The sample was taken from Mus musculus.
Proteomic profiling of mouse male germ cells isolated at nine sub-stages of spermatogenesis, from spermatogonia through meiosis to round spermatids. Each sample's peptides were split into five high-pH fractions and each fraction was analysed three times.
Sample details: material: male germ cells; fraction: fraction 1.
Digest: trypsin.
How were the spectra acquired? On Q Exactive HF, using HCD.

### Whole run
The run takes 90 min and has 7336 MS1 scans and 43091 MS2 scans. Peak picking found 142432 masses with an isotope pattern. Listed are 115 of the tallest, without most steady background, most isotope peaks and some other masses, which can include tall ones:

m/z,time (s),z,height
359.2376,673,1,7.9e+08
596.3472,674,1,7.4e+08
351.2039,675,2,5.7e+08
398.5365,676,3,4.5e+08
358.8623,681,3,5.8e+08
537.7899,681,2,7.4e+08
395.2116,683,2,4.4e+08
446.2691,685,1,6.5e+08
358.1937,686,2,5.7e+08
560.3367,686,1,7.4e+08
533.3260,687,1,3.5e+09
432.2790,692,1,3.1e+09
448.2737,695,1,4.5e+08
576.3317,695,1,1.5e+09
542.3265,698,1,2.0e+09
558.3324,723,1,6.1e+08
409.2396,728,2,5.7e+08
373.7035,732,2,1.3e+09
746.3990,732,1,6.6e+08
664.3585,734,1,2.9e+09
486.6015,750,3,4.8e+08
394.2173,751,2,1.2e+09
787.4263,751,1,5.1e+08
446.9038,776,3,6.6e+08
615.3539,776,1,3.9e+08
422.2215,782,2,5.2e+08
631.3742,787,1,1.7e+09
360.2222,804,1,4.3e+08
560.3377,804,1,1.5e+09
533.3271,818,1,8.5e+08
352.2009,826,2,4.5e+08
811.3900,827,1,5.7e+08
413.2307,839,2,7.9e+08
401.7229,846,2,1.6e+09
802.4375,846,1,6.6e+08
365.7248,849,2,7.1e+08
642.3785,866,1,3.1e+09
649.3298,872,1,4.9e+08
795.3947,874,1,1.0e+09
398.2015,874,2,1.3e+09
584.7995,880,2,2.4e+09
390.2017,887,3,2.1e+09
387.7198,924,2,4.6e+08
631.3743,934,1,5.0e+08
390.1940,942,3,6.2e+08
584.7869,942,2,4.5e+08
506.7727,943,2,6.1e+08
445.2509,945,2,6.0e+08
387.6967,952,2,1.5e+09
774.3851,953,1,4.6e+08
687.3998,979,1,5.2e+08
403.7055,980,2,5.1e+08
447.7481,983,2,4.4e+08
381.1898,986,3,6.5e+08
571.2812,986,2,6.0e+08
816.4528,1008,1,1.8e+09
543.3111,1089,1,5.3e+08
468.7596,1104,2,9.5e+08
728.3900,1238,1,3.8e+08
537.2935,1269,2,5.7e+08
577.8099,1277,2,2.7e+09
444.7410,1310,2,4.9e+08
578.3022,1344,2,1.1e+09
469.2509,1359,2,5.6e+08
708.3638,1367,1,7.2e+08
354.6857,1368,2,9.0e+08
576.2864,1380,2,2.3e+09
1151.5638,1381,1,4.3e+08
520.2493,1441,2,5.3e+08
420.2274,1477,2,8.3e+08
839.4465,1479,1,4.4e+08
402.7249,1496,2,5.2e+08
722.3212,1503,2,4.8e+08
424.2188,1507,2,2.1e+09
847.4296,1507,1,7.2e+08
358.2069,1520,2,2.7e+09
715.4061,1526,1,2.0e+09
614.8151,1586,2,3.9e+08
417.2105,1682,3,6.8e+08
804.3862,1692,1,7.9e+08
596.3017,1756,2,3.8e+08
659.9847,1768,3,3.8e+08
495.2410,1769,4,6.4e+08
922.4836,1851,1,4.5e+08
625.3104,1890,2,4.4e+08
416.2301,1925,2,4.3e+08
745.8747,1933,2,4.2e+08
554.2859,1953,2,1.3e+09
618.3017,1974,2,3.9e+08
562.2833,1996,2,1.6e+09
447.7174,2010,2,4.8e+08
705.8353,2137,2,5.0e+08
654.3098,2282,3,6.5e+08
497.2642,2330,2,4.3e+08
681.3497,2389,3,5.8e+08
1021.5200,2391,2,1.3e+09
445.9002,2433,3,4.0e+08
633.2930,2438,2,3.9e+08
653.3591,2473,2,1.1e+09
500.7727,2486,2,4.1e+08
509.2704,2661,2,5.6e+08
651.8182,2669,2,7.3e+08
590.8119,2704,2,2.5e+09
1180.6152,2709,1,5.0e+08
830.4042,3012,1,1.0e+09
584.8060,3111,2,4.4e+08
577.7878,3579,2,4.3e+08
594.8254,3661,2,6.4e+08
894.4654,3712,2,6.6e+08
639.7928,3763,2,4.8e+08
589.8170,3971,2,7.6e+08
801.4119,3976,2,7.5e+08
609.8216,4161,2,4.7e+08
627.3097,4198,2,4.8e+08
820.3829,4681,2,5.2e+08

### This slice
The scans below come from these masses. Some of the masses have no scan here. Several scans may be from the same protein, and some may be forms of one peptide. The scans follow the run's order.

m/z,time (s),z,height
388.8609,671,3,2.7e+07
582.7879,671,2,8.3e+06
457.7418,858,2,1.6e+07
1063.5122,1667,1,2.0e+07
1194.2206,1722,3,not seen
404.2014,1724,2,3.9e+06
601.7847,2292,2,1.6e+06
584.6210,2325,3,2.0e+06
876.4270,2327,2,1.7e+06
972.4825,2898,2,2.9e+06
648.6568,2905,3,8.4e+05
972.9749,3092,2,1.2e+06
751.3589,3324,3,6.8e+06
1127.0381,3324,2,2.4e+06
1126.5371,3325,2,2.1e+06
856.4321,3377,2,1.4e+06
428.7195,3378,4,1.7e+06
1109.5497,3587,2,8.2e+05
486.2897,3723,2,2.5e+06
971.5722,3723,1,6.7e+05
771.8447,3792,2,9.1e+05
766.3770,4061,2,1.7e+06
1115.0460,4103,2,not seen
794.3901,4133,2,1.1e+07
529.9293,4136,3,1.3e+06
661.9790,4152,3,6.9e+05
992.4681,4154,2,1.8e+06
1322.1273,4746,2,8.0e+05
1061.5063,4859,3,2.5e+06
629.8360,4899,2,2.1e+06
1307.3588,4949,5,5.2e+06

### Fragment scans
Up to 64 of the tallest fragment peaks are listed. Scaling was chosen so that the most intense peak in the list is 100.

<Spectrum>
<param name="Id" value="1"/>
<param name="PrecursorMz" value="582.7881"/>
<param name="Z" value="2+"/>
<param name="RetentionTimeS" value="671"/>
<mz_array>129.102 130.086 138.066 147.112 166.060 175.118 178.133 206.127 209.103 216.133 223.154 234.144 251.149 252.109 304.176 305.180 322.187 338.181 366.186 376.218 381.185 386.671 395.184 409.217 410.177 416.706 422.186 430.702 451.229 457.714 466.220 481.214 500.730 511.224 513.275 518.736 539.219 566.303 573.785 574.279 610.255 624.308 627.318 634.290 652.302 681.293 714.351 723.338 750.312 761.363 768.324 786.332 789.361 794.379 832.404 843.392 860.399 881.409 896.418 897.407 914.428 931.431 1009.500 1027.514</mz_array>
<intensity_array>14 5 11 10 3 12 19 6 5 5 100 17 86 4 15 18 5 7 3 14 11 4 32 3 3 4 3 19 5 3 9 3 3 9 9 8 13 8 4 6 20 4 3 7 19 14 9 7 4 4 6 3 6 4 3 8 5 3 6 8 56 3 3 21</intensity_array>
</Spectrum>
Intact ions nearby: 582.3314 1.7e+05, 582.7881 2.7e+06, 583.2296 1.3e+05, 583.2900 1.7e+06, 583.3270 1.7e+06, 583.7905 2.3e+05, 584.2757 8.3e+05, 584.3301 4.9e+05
Interpretation: HLAESNHAASK
Confidence: firm
Fragment ions: y1-H2O (129.102); y1-NH3 (130.086); y1 (147.112); int. HA (209.103); y2-H2O (216.133); a2 (223.154); y2 (234.144); b2 (251.149); int. NH (252.109); b3-H2O (304.176); y3 (305.180); b3 (322.187); y4 (376.218); b7-NH3^2 (386.671); b7^2 (395.184); int. SNHA (410.177); b8-NH3^2 (422.186); b8^2 (430.702); b4 (451.229); y9^2 (457.714); b9^2 (466.220); b10-H2O^2 (500.730); y5 (513.275); parent-H2O^2 (573.785); parent-NH3^2 (574.279); a6 (624.308); y6 (627.318); b6-H2O (634.290); b6 (652.302); y7 (714.351); a7 (761.363); b7 (789.361); a8 (832.404); y8 (843.392); b8 (860.399); y9-H2O (896.418); y9-NH3 (897.407); y9 (914.428); b9 (931.431); y10-H2O (1009.500); y10 (1027.514)

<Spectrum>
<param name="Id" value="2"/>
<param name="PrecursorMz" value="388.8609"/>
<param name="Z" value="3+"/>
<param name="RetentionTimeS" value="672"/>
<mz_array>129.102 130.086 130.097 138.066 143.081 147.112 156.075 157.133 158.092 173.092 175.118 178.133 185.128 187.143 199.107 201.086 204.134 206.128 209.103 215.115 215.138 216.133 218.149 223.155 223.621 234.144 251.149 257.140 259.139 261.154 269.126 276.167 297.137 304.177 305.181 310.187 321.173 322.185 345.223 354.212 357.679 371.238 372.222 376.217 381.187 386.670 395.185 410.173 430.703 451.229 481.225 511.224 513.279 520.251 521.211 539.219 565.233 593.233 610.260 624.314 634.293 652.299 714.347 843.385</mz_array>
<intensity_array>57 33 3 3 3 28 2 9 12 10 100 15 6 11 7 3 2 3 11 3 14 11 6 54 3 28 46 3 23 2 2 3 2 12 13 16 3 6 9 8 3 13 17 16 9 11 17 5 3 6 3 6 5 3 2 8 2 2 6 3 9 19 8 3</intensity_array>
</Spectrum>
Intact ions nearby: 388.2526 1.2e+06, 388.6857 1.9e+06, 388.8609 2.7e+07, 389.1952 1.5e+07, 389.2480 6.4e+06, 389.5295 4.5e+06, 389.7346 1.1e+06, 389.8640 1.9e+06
Same neutral mass as scan 1, in a different charge state and at about the same time. Recurring here: that scan's b8^2, y1, y2, y3, y4, y5, y7 and y8.
Interpretation: HLAESNHAASK
Confidence: firm
Fragment ions: y1-H2O (129.102); y1-NH3 (130.086); int. AA (143.081); y1 (147.112); int. LA-CO (157.133); int. AE-CO (173.092); int. LA (185.128); int. AE (201.086); int. HA (209.103); y2-H2O (216.133); a2 (223.155); y2 (234.144); b2 (251.149); y5^2 (257.140); b3-H2O (304.177); y3 (305.181); b3 (322.185); y7^2 (357.679); y4 (376.217); b7-NH3^2 (386.670); b7^2 (395.185); b8^2 (430.703); b4 (451.229); y5 (513.279); b5-H2O (520.251); b6-H2O (634.293); b6 (652.299); y7 (714.347); y8 (843.385)

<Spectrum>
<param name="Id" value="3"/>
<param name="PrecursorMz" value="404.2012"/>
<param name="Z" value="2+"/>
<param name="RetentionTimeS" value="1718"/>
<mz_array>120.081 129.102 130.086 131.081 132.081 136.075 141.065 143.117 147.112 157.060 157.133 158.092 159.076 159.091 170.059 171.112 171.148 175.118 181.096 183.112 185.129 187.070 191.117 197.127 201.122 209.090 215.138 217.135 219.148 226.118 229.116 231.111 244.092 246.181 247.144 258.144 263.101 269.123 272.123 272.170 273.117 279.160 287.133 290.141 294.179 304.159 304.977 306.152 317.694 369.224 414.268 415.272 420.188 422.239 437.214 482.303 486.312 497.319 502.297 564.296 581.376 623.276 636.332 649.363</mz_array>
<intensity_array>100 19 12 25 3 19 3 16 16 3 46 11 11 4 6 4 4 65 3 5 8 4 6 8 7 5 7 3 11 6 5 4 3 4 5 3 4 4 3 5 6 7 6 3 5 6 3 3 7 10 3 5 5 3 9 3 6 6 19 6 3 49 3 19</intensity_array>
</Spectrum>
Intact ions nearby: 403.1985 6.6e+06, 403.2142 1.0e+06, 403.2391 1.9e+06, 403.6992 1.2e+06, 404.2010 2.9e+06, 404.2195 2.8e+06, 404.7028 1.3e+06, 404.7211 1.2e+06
Interpretation: AIGEFDR
Confidence: good
Fragment ions: immonium F (120.081); int. IG-CO (143.117); a2 (157.133); y1-NH3 (158.092); int. GE-CO (159.076); int. IG (171.112); y1 (175.118); b2 (185.129); int. GE (187.070); int. FD (263.101); y2-NH3 (273.117); y2 (290.141); y3-NH3 (420.188); y3 (437.214); y5 (623.276)

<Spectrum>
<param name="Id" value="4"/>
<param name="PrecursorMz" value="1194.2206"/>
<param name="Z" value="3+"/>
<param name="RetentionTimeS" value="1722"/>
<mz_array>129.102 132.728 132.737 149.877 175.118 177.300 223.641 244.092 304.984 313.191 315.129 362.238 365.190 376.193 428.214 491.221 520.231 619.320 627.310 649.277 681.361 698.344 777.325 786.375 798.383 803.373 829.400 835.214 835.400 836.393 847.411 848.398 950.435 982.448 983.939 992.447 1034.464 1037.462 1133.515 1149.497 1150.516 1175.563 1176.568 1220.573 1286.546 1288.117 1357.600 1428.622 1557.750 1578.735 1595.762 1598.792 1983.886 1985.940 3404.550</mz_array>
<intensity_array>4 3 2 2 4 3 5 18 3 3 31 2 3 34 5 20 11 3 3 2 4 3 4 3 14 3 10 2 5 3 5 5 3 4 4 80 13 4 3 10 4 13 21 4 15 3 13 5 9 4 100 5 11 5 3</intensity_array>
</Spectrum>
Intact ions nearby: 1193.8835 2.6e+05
Interpretation: no reliable match

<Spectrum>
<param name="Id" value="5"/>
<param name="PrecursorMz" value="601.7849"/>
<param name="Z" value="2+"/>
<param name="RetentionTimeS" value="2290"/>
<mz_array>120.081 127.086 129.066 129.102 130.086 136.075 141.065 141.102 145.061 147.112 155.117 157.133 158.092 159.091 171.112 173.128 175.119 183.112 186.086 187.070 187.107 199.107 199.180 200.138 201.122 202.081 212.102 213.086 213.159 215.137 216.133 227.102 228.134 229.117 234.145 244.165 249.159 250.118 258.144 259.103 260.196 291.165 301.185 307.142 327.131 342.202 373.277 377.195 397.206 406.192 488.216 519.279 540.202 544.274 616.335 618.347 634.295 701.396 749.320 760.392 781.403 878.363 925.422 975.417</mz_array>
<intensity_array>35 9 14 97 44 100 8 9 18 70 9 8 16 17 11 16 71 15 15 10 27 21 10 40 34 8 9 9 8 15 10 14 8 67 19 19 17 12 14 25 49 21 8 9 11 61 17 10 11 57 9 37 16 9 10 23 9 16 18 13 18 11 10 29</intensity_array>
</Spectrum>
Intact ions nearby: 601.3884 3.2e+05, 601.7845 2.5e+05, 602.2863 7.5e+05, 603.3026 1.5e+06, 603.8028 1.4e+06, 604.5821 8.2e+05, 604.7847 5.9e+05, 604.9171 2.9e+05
Interpretation: SGNYYVLN[Deamidated]GSK
Confidence: firm
Fragment ions: y1-H2O (129.102); y1-NH3 (130.086); immonium Y (136.075); b2 (145.061); y1 (147.112); y2-H2O (216.133); y2 (234.145); b3 (259.103); y3 (291.165); y4 (406.192); y5 (519.279); y6 (618.347); y7 (781.403)

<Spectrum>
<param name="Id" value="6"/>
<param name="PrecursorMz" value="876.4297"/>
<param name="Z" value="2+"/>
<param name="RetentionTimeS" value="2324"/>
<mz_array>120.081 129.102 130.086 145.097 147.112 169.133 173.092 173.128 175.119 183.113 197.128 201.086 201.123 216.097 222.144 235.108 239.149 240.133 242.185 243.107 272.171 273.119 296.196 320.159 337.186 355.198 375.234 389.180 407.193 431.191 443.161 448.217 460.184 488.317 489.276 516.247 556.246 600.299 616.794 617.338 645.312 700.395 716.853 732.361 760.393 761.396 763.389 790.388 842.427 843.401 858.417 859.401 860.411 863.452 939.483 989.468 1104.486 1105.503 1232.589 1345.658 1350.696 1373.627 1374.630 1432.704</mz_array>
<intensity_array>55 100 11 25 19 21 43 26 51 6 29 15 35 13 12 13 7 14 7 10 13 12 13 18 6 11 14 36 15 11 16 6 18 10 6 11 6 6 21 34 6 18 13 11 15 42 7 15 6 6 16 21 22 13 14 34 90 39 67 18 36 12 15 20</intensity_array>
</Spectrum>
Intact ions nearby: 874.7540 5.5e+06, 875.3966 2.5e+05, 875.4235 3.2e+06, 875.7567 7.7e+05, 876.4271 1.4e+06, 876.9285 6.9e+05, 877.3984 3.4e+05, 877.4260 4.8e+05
Interpretation: TAFSLKDEQDQNSLR
Confidence: firm
Fragment ions: immonium F (120.081); a2 (145.097); b2 (173.092); int. SL-CO (173.128); y1 (175.119); int. SL-H2O (183.113); int. SL (201.123); int. FS (235.108); int. LK (242.185); int. QN (243.107); b3 (320.159); y3 (375.234); b4-H2O (389.180); b4 (407.193); y4 (489.276); y10^2 (616.794); y5 (617.338); y12^2 (716.853); y6 (732.361); b7 (763.389); y13^2 (790.388); y7-NH3 (843.401); y7 (860.411); y8 (989.468); y9 (1104.486); y10 (1232.589); y11 (1345.658); y12 (1432.704)

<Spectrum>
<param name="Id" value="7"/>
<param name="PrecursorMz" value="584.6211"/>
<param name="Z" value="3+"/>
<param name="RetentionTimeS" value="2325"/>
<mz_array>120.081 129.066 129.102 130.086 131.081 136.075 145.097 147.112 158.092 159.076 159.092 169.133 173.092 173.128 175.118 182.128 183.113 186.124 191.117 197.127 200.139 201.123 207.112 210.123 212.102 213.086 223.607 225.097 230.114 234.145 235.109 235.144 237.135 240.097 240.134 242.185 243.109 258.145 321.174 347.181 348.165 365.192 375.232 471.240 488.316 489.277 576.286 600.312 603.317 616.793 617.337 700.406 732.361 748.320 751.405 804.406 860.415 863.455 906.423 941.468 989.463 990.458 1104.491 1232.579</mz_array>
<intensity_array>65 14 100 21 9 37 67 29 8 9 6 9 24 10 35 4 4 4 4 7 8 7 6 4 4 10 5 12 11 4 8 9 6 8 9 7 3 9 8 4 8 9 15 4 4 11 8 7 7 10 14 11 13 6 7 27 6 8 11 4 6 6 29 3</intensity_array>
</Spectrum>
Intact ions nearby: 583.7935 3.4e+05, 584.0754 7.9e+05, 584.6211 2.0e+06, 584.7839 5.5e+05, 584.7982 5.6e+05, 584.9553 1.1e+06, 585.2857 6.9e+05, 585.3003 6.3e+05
Same neutral mass as scan 6, at another charge and at about the same time. The peaks in common include that scan's y4, y5, y6, y7, y8, y9, y10 and y10^2.
Interpretation: TAFSLKDEQDQNSLR
Confidence: firm
Fragment ions: immonium F (120.081); a2 (145.097); y1-NH3 (158.092); b2 (173.092); y1 (175.118); y3 (375.232); y4 (489.277); y5-NH3 (600.312); y10^2 (616.793); y5 (617.337); y6 (732.361); y7 (860.415); y8 (989.463); y8 13C (990.458); y9 (1104.491); y10 (1232.579)

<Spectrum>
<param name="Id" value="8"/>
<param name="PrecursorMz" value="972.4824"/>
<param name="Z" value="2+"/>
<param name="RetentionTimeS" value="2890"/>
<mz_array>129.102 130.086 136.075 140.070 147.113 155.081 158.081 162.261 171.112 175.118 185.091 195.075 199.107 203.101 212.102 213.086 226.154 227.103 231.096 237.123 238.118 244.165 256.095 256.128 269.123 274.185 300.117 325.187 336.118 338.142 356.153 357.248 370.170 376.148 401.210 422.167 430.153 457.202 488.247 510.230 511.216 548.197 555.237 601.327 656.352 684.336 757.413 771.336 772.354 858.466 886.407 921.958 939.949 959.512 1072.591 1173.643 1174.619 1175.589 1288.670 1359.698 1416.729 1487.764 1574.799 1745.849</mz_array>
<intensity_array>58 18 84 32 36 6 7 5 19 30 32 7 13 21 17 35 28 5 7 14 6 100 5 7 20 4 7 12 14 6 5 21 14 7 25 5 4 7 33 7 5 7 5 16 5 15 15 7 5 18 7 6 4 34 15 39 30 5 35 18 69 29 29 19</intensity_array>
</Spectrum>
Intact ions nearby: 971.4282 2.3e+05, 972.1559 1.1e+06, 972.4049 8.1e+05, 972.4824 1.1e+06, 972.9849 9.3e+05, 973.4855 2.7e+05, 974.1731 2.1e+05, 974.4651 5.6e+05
Interpretation: TPGNSAGADTLTTGVISPER
Confidence: firm
Fragment ions: int. PG (155.081); a2 (171.112); y1 (175.118); int. SP (185.091); b2 (199.107); int. TT (203.101); int. PE (227.103); b3-H2O (238.118); b3 (256.128); int. PGN (269.123); int. PGNS (356.153); b4 (370.170); y3 (401.210); b5 (457.202); y4 (488.247); b6-H2O (510.230); b6-NH3 (511.216); y5 (601.327); y7 (757.413); y8 (858.466); y19^2 (921.958); y9 (959.512); y10 (1072.591); y11 (1173.643); y12 (1288.670); y13 (1359.698); y14 (1416.729); y15 (1487.764); y16 (1574.799); y18 (1745.849)

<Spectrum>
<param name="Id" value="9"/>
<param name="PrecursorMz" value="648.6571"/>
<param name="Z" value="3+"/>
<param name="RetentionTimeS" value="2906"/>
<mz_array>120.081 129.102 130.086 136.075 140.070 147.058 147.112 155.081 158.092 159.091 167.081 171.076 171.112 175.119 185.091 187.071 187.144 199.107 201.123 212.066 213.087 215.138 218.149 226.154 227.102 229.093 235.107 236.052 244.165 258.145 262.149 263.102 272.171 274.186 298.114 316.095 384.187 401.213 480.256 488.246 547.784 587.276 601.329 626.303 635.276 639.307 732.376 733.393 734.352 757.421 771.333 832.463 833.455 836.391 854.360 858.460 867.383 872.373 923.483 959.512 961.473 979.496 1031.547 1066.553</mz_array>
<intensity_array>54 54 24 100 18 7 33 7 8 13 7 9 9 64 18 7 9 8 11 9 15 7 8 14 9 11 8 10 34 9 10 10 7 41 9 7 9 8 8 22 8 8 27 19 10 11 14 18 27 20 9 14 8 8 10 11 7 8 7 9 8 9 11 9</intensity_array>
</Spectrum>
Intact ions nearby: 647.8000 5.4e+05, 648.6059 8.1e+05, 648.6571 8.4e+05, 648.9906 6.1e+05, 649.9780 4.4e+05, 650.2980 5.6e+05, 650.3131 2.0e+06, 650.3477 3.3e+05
Same neutral mass as scan 8, at another charge and at about the same time. Shared peaks include that scan's b2, y1, y3, y4, y5, y7, y8 and y9.
Interpretation: TPGNSAGADTLTTGVISPER
Confidence: firm
Fragment ions: y1-NH3 (158.092); a2 (171.112); y1 (175.119); b2 (199.107); int. TGV (258.145); y3-NH3 (384.187); y3 (401.213); y9^2 (480.256); y4 (488.246); y5 (601.329); y7 (757.421); b9 (771.333); b10-H2O (854.360); y8 (858.460); b10 (872.373); y9 (959.512)

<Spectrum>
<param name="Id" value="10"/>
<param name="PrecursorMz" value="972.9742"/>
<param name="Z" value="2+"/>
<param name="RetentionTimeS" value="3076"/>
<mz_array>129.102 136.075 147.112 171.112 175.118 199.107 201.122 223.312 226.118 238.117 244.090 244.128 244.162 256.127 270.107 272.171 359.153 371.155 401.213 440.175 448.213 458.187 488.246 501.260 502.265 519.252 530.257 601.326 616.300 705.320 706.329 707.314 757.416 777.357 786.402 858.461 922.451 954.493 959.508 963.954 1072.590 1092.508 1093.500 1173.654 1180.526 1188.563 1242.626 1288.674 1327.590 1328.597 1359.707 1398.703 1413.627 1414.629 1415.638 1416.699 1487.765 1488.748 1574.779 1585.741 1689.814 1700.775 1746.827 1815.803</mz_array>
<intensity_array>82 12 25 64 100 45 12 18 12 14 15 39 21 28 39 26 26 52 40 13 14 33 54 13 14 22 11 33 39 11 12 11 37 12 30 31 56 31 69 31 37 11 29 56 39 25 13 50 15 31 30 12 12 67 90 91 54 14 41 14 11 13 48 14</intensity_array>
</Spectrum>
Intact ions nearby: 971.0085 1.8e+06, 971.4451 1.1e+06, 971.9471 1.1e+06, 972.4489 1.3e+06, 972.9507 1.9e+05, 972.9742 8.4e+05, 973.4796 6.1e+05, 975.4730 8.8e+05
Compared with scan 8, the neutral mass is about 0.98 Da heavier. Recurring here: that scan's y8, y9, y10, y11, y12, y13, y15 and y16. Moved by the same mass, divided by the ion's charge: that scan's b4 to 371.155, b5 to 458.187, y18 to 1746.827, y19^2 to 922.451.
Interpretation: TPGN[Deamidated]SAGADTLTTGVISPER
Confidence: firm
Fragment ions: a2 (171.112); y1 (175.118); b2 (199.107); int. IS (201.122); b3-H2O (238.117); int. GAD (244.090); b3 (256.127); int. PGN[Deamidated] (270.107); b4 (371.155); y3 (401.213); b5-H2O (440.175); b5 (458.187); y4 (488.246); y5 (601.326); y7 (757.416); y8 (858.461); y19^2 (922.451); y9 (959.508); y10 (1072.590); y11 (1173.654); y12 (1288.674); b15-NH3 (1327.590); y13 (1359.707); y14-H2O (1398.703); y15 (1487.765); y16 (1574.779); y17 (1689.814); y18 (1746.827)

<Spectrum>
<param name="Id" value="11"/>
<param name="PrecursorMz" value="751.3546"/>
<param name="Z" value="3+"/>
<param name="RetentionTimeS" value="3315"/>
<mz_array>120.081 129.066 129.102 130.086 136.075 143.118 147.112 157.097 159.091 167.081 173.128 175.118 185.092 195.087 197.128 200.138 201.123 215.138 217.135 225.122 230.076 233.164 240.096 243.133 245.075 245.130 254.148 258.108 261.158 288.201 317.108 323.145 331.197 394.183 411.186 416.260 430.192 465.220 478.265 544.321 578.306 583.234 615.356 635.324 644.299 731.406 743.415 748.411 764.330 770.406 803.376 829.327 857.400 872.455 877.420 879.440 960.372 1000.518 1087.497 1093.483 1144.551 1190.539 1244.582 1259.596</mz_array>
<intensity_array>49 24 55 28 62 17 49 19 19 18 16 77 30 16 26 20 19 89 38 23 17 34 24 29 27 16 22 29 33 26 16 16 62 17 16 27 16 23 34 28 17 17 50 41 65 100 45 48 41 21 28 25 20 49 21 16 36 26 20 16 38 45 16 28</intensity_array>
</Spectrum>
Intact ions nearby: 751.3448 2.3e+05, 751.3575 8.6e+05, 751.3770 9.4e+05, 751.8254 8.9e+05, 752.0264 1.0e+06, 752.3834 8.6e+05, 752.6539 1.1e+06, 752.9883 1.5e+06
Interpretation: GHQAALGLMEDEQEQAQQLR
Confidence: good
Fragment ions: y1 (175.118); b2 (195.087); y2 (288.201); b3 (323.145); b4 (394.183); y3 (416.260); b5 (465.220); y4 (544.321); b6 (578.306); y5 (615.356); b7 (635.324); y6 (743.415); b8 (748.411); y7 (872.455); b9 (879.440); y8 (1000.518); y10 (1244.582)

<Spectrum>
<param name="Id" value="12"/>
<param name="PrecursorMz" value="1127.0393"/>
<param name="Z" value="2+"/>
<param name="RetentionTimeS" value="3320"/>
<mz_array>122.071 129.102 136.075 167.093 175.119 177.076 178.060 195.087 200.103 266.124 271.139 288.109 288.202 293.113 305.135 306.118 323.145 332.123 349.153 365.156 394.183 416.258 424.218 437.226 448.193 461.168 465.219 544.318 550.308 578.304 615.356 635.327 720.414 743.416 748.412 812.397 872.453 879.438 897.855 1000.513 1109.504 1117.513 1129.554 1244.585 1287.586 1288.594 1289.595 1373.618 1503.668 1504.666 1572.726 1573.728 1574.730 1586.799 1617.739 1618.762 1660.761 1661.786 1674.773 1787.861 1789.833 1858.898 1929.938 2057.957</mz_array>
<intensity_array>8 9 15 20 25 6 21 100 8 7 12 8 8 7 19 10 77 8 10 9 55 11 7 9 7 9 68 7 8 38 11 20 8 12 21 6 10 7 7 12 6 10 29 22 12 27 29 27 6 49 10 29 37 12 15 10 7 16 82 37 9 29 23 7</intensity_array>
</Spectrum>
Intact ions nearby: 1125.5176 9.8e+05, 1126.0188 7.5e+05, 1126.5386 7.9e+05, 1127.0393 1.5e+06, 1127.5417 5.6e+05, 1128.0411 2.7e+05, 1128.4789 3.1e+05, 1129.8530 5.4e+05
Interpretation: GHQAALGLMEDEQEQAQQLR via the M+1 peak
Confidence: firm
Fragment ions: a2 (167.093); y1 (175.119); b2-H2O (177.076); b2 (195.087); int. QA (200.103); int. HQ (266.124); int. QAA (271.139); y2 (288.202); b3-H2O (305.135); b3-NH3 (306.118); b3 (323.145); b4 (394.183); y3 (416.258); a5 (437.226); b5-NH3 (448.193); b5 (465.219); y4 (544.318); a6 (550.308); b6 (578.304); y5 (615.356); b7 (635.327); a8 (720.414); y6 (743.416); b8 (748.412); y7 (872.453); b9 (879.438); y8 (1000.513); y9 (1129.554); y10 (1244.585); y11 (1373.618); y12 (1504.666); y13 (1617.739); y14 (1674.773); y15 (1787.861); y16 (1858.898); y17 (1929.938)

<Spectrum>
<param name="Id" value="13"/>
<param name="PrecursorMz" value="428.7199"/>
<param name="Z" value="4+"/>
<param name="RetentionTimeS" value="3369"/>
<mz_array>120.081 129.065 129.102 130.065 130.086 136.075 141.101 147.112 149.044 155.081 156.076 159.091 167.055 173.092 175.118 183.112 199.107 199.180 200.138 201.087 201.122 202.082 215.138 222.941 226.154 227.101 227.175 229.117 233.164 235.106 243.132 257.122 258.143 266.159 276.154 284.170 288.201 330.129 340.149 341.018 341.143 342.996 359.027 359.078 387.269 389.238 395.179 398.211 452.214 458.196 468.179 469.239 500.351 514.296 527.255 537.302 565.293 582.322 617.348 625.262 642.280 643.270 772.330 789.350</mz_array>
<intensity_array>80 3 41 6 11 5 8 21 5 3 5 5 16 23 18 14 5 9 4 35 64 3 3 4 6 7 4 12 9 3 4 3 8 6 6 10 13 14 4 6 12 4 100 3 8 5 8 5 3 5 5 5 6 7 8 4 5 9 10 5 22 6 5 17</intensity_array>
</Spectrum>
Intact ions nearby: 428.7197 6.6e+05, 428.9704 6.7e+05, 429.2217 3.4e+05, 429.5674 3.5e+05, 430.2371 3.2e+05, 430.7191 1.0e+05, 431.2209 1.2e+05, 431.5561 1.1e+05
Interpretation: DLKPENLLFDENHK
Confidence: firm
Fragment ions: immonium F (120.081); y1-H2O (129.102); y1-NH3 (130.086); y1 (147.112); a2 (201.122); b2 (229.117); y2-H2O (266.159); y2 (284.170); int. PEN (341.143); y6^2 (395.179); y3 (398.211); int. KPEN (469.239); y4 (527.255); y5-NH3 (625.262); y5 (642.280); y6-NH3 (772.330); y6 (789.350)

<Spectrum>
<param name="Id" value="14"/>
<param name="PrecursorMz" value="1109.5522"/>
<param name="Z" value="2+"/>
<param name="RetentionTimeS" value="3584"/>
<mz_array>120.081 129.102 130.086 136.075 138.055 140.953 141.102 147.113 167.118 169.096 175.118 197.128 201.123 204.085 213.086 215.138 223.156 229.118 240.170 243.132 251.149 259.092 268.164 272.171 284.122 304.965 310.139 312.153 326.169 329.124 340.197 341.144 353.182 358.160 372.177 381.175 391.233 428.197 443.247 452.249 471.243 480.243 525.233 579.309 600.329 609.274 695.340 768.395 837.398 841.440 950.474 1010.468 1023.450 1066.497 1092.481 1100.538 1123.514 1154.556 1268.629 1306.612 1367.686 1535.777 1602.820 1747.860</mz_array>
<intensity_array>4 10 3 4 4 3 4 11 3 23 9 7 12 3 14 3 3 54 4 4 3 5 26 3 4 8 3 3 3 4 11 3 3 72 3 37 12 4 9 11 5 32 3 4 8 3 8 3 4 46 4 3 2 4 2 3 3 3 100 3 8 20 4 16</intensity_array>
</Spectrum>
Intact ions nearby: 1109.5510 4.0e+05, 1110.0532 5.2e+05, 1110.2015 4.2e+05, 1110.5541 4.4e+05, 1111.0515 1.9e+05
Interpretation: VEEIPDPAVPAC[Carbamidomethyl]VPSGPGEAVK
Confidence: good
Fragment ions: y1-H2O (129.102); y1-NH3 (130.086); int. PA-CO (141.102); y1 (147.113); int. PA (169.096); int. VP (197.128); a2 (201.123); int. PD (213.086); int. EI-CO (215.138); b2 (229.118); int. EI (243.132); int. EE (259.092); int. PAV (268.164); int. DPA (284.122); int. PDP (310.139); int. IPD (326.169); int. PAC[Carbamidomethyl] (329.124); int. GPGE (341.144); b3 (358.160); int. EEI (372.177); int. PDPA (381.175); int. VPAC[Carbamidomethyl] (428.197); a4 (443.247); b4 (471.243); int. PDPAV (480.243); y6 (600.329); y16^2 (768.395); y9 (841.440); b9 (950.474); y11 (1100.538); y12-NH3 (1154.556); y13 (1268.629); y14 (1367.686); y16 (1535.777); y18 (1747.860)

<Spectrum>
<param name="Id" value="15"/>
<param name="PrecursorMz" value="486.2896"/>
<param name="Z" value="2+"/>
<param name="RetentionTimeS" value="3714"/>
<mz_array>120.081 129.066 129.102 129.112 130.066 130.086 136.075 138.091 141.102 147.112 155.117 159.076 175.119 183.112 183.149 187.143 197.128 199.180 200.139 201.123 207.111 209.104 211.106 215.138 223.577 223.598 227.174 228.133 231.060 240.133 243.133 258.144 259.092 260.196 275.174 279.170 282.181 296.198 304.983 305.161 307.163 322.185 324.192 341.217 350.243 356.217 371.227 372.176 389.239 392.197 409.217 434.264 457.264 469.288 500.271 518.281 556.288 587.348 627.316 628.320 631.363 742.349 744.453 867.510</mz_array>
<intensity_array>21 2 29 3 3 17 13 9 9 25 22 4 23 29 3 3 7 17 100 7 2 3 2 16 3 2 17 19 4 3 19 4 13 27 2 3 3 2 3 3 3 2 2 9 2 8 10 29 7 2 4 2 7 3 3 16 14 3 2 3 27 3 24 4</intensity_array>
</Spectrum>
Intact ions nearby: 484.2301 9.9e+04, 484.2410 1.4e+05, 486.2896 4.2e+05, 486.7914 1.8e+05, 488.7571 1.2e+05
Interpretation: NLLLEEIK
Confidence: firm
Fragment ions: y1-H2O (129.102); y1-NH3 (130.086); y1 (147.112); int. LL-CO (199.180); a2 (200.139); b2-NH3 (211.106); int. LE-CO (215.138); int. LL (227.174); b2 (228.133); int. LE (243.133); int. EE (259.092); y2 (260.196); b3-NH3 (324.192); b3 (341.217); int. LLE (356.217); y3-H2O (371.227); int. LEE (372.176); y3 (389.239); y4-H2O (500.271); y4 (518.281); y5 (631.363); y6 (744.453)

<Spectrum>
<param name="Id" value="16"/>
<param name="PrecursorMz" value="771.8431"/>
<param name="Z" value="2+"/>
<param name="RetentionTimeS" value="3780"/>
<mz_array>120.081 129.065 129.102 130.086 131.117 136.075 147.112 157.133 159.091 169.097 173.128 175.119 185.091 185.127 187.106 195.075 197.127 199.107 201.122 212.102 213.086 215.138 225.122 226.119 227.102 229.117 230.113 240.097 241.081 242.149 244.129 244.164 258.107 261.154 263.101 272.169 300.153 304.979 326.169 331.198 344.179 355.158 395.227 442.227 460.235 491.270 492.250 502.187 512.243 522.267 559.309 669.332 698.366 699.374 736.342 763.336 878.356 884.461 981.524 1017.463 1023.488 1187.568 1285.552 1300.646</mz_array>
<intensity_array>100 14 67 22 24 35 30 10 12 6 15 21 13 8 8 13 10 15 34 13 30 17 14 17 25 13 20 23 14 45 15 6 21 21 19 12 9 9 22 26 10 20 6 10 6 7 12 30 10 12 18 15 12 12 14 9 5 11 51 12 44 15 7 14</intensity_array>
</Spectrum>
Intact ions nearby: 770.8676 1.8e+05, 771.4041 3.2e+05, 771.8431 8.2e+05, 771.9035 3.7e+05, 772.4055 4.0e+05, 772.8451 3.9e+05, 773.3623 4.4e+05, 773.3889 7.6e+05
Interpretation: QEFDPEQFNFNK
Confidence: firm
Fragment ions: immonium F (120.081); y1-H2O (129.102); y1-NH3 (130.086); y1 (147.112); a2 (230.113); b2-H2O (240.097); b2-NH3 (241.081); y2-NH3 (244.129); b2 (258.107); y2 (261.154); int. PEQ (355.158); b4-H2O (502.187); y8^2 (512.243); y4 (522.267); y5 (669.332); parent-NH3^2 (763.336); y8 (1023.488)

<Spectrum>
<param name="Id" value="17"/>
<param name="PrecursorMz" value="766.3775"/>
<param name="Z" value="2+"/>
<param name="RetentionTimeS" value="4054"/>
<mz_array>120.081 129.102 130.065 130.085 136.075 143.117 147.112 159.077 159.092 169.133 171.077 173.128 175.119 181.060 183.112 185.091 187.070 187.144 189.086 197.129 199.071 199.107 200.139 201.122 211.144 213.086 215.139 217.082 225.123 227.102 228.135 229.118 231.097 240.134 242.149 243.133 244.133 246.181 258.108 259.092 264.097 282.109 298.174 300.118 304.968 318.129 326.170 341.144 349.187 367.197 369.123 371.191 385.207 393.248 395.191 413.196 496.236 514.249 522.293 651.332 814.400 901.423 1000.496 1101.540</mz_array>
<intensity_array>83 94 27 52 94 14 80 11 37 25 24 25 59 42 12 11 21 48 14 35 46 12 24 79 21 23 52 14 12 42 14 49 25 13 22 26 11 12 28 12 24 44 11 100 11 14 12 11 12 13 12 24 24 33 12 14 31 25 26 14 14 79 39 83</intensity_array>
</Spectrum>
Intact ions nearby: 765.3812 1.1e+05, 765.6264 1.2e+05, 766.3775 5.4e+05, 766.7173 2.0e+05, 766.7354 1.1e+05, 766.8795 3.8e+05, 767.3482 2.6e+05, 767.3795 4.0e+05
Interpretation: ESTITVSYEEFVK
Confidence: firm
Fragment ions: immonium F (120.081); y1-H2O (129.102); y1-NH3 (130.085); immonium Y (136.075); y1 (147.112); int. TV-CO (173.128); int. TV-H2O (183.112); int. TI-CO (187.144); a2 (189.086); int. TI-H2O (197.129); b2-H2O (199.071); int. TV (201.122); int. TI (215.139); b2 (217.082); int. EE-CO (231.097); y2 (246.181); int. EE (259.092); b3-H2O (300.118); b3 (318.129); y3 (393.248); b4-H2O (413.196); b5-H2O (514.249); y4 (522.293); y5 (651.332); y6 (814.400); y7 (901.423); y8 (1000.496); y9 (1101.540)

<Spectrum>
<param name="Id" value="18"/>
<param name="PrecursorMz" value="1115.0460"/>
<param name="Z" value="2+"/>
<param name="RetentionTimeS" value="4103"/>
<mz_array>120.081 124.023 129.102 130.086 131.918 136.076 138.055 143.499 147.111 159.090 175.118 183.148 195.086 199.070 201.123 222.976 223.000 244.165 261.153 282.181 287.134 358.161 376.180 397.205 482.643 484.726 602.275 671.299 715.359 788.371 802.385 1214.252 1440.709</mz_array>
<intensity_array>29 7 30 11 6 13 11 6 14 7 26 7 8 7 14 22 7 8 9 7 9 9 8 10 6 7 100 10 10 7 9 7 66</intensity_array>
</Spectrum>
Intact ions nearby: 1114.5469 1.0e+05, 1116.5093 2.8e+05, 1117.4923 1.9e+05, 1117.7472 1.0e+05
Interpretation: VTGQSESVPLADELSLPEDGGK via the M+1 peak
Confidence: good
Fragment ions: y1-H2O (129.102); y1-NH3 (130.086); y1 (147.111); b2 (201.123); y3 (261.153); int. PLA (282.181); int. TGQ (287.134); int. DEL (358.161); y4 (376.180); int. PLAD (397.205); b6 (602.275); b7-H2O (671.299); y7 (715.359); b8 (788.371); y8 (802.385); y14 (1440.709)

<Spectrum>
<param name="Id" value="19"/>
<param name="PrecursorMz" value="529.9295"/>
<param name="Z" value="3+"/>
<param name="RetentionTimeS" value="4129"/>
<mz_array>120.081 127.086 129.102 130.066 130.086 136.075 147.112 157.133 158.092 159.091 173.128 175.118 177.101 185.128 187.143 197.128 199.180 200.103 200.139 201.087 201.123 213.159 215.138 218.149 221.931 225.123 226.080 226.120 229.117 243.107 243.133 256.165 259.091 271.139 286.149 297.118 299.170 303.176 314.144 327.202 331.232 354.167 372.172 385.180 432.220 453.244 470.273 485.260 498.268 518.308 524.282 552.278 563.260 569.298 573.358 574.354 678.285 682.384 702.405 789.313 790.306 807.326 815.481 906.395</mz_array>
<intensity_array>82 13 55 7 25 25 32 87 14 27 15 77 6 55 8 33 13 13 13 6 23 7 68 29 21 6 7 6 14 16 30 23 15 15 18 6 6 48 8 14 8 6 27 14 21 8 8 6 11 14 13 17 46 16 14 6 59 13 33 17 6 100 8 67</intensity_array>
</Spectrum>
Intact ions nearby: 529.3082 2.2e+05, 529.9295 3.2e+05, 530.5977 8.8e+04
Interpretation: ALAAQNIVEDMEQR
Confidence: firm
Fragment ions: a2 (157.133); y1-NH3 (158.092); y1 (175.118); b2 (185.128); int. AQ (200.103); int. VE-CO (201.123); int. IV (213.159); int. VE (229.117); int. QN (243.107); b3 (256.165); int. AAQ (271.139); y2-NH3 (286.149); y2 (303.176); int. AQN (314.144); b4 (327.202); int. AAQN (385.180); y3 (432.220); b6-NH3 (552.278); y4 (563.260); b6 (569.298); y5 (678.285); b7 (682.384); y6-H2O (789.313); y6-NH3 (790.306); y6 (807.326); y7 (906.395)
Probable co-eluting peptide: ELIEELIAK (2+, m/z 529.31): y1 (147.112); y2 (218.149); b2 (243.133); y3 (331.232); b4 (485.260); y5 (573.358); y6 (702.405); y7 (815.481)

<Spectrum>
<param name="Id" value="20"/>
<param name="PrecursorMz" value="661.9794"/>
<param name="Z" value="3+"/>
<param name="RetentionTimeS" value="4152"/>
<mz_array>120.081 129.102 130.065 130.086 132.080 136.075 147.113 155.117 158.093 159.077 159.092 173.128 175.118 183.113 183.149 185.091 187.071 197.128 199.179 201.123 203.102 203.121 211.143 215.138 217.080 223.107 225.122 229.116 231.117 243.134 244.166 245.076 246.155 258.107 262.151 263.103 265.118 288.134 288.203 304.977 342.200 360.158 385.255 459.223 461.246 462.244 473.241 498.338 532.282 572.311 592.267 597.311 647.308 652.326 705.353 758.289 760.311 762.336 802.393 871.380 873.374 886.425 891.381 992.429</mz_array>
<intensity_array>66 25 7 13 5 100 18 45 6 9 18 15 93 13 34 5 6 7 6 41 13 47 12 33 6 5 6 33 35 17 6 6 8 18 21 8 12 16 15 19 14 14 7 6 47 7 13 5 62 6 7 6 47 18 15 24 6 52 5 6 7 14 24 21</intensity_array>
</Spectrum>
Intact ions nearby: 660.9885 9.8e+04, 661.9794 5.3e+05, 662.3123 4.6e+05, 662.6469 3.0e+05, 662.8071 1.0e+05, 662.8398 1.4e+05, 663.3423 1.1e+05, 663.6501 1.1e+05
Interpretation: VMVELLGSYTEDN[Deamidated]ASQAR
Confidence: firm
Fragment ions: immonium Y (136.075); y1-NH3 (158.093); int. AS (159.077); y1 (175.118); int. N[Deamidated]A (187.071); int. VE-CO (201.123); a2 (203.121); int. EL-CO (215.138); int. ED-CO (217.080); int. EL-H2O (225.122); int. VE (229.116); b2 (231.117); int. EL (243.134); int. ED (245.076); y2 (246.155); int. YT (265.118); int. VEL (342.200); int. MVE (360.158); b4 (459.223); y4 (461.246); int. MVEL (473.241); y5 (532.282); b5 (572.311); y6 (647.308); y7 (762.336); y8-H2O (873.374); y8 (891.381); y9 (992.429)

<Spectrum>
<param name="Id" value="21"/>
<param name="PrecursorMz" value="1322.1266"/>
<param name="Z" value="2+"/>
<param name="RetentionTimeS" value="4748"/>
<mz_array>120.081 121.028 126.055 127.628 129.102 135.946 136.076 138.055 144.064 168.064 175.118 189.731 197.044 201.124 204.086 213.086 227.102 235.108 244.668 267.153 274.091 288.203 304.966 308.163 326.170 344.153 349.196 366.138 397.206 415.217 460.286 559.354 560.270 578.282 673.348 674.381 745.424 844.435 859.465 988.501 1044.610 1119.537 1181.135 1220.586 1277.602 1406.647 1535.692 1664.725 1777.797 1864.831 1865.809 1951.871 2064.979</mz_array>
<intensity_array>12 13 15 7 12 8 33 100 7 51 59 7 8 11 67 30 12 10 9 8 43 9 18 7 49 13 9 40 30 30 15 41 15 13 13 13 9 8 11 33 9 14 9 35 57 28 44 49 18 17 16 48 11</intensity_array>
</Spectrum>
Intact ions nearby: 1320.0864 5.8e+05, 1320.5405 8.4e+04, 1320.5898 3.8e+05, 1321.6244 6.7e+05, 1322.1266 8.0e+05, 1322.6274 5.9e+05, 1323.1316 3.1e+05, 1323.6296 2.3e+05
Interpretation: ETLAYLSSLEEEGTMENADVTALR via the M+1 peak
Confidence: firm
Fragment ions: immonium Y (136.076); y1 (175.118); int. LS (201.124); b2-H2O (213.086); int. AY (235.108); y2 (288.203); b3-H2O (326.170); b4-H2O (397.206); b4 (415.217); y4 (460.286); y5 (559.354); b5-H2O (560.270); b5 (578.282); b6-H2O (673.348); y6 (674.381); y7 (745.424); y8 (859.465); y9 (988.501); y10 (1119.537); y11 (1220.586); y12 (1277.602); y13 (1406.647); y14 (1535.692); y15 (1664.725); y16 (1777.797); y17 (1864.831); y18 (1951.871); y19 (2064.979)

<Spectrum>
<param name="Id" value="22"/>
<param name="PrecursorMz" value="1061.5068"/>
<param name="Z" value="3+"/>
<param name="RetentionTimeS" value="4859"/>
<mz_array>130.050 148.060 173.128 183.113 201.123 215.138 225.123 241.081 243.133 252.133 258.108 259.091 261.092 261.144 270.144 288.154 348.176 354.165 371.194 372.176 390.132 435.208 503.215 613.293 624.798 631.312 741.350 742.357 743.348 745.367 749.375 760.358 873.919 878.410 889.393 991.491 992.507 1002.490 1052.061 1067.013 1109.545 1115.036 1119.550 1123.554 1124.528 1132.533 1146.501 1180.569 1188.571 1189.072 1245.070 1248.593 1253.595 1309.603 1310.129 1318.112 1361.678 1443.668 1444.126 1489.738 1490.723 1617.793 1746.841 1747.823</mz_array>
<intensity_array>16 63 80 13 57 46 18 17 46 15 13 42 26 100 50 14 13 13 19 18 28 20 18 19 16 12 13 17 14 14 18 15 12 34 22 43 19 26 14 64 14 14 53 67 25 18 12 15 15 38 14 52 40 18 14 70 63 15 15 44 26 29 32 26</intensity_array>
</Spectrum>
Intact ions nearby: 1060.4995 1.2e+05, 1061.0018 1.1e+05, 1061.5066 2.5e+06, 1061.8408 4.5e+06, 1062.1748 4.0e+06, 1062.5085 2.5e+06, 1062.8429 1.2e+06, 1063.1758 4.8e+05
Interpretation: LEQNQQHLQELQQEKEELMEELSSLE
Confidence: firm
Fragment ions: y1-H2O (130.050); y1 (148.060); int. LS-CO (173.128); int. LS-H2O (183.113); int. LS (201.123); a2 (215.138); b2-H2O (225.123); int. EE-H2O (241.081); b2 (243.133); int. EQ (258.108); int. EE (259.091); int. ME (261.092); y2 (261.144); int. LSS-H2O (270.144); int. LSS (288.154); y3 (348.176); b3-NH3 (354.165); b3 (371.194); int. EEL (372.176); int. MEE (390.132); y4 (435.208); int. EELM (503.215); b5 (613.293); b10^2 (624.798); b6 (741.350); b12^2 (745.367); b14^2 (873.919); b7 (878.410); b8 (991.491); b16^2 (1002.490); b17^2 (1067.013); b18-NH3^2 (1115.036); b9 (1119.550); b18^2 (1123.554); b19-NH3^2 (1180.569); b19^2 (1189.072); b20-NH3^2 (1245.070); b10 (1248.593); b20^2 (1253.595); b21-NH3^2 (1309.603); b21^2 (1318.112); b11 (1361.678); b12 (1489.738); b13 (1617.793); b14 (1746.841)

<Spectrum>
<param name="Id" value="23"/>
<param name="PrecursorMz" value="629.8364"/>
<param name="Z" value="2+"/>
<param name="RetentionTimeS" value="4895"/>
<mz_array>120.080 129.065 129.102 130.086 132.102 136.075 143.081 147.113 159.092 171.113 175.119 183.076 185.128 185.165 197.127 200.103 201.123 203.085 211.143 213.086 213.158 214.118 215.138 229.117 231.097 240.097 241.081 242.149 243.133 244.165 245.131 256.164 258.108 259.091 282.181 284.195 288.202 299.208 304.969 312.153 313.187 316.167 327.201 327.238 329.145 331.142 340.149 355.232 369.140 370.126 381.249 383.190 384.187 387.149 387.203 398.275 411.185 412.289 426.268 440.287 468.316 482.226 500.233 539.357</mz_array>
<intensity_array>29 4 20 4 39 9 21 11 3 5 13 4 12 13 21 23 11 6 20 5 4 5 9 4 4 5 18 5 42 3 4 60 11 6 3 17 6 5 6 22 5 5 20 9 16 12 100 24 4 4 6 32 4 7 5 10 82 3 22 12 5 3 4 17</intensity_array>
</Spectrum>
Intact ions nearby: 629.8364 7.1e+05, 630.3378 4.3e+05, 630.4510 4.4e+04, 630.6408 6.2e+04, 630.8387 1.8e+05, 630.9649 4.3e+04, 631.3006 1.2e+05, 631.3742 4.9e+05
Interpretation: AALVALMAQEEL
Confidence: firm
Fragment ions: y1 (132.102); b2 (143.081); y2-H2O (243.133); b3 (256.164); int. ALV (284.195); int. ALM (316.167); a4 (327.238); int. AQE (329.145); int. MAQ (331.142); b4 (355.232); int. QEE-H2O (369.140); int. QEE (387.149); int. ALMA (387.203); a5 (398.275); b5 (426.268); y4-H2O (500.233); b6 (539.357)

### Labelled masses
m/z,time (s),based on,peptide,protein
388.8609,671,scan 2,HLAESNHAASK,Melk
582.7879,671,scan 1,HLAESNHAASK,Melk
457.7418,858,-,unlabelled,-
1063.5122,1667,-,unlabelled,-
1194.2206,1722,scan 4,unlabelled,-
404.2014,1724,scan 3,AIGEFDR,Uap1
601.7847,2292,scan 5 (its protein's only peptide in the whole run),SGNYYVLN[Deamidated]GSK,Acadsb (rests on one peptide)
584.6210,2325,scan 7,TAFSLKDEQDQNSLR,Atad5
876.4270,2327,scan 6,TAFSLKDEQDQNSLR,Atad5
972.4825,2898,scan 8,TPGNSAGADTLTTGVISPER,Melk
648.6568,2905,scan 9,TPGNSAGADTLTTGVISPER,Melk
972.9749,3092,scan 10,TPGN[Deamidated]SAGADTLTTGVISPER,Melk
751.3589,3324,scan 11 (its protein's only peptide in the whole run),GHQAALGLMEDEQEQAQQLR,Scrn2 (rests on one peptide)
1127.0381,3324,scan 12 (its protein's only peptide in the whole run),GHQAALGLMEDEQEQAQQLR via the M+1 peak,Scrn2 (rests on one peptide)
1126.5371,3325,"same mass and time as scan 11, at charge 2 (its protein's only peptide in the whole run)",GHQAALGLMEDEQEQAQQLR,Scrn2 (rests on one peptide)
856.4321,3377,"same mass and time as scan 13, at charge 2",DLKPENLLFDENHK,Melk
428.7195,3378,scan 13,DLKPENLLFDENHK,Melk
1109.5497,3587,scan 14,VEEIPDPAVPAC[Carbamidomethyl]VPSGPGEAVK,Atad5
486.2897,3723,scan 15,NLLLEEIK,Atad5
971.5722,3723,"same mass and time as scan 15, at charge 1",NLLLEEIK,Atad5
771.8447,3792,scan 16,QEFDPEQFNFNK,Gdpgp1
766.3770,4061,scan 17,ESTITVSYEEFVK,Atad5
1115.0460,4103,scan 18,VTGQSESVPLADELSLPEDGGK via the M+1 peak,Atad5
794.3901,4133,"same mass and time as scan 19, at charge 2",ALAAQNIVEDMEQR,Uap1
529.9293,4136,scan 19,ALAAQNIVEDMEQR,Uap1
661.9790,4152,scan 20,VMVELLGSYTEDN[Deamidated]ASQAR,Eif3m
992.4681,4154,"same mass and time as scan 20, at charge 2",VMVELLGSYTEDN[Deamidated]ASQAR,Eif3m
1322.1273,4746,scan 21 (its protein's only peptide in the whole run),ETLAYLSSLEEEGTMENADVTALR via the M+1 peak,Hip1 (rests on one peptide)
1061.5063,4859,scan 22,LEQNQQHLQELQQEKEELMEELSSLE,Brcc3
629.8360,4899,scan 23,AALVALMAQEEL,Gdpgp1
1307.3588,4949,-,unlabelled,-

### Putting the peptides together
- Scans 1, 2, 8, 9, 10 and 13: 3 peptides of Maternal embryonic leucine zipper kinase (Melk, Q61846). These scans cover residues 132-145, 388-398 and 474-493 of its 643 residues.
- Scans 3 and 19: 2 peptides of UDP-N-acetylhexosamine pyrophosphorylase (Uap1, Q91YN5). These scans cover residues 52-58 and 229-242 of its 522 residues.
- Scans 6, 7, 14, 15, 17 and 18: 5 peptides of ATPase family AAA domain-containing protein 5 (Atad5, Q4QY64). These scans cover residues 209-230, 257-269, 276-297, 497-511 and 928-935 of its 1826 residues.
- Scans 16 and 23: 2 peptides of GDP-D-glucose phosphorylase 1 (Gdpgp1, Q3TLS3). These scans cover residues 117-128 and 375-386 of its 386 residues.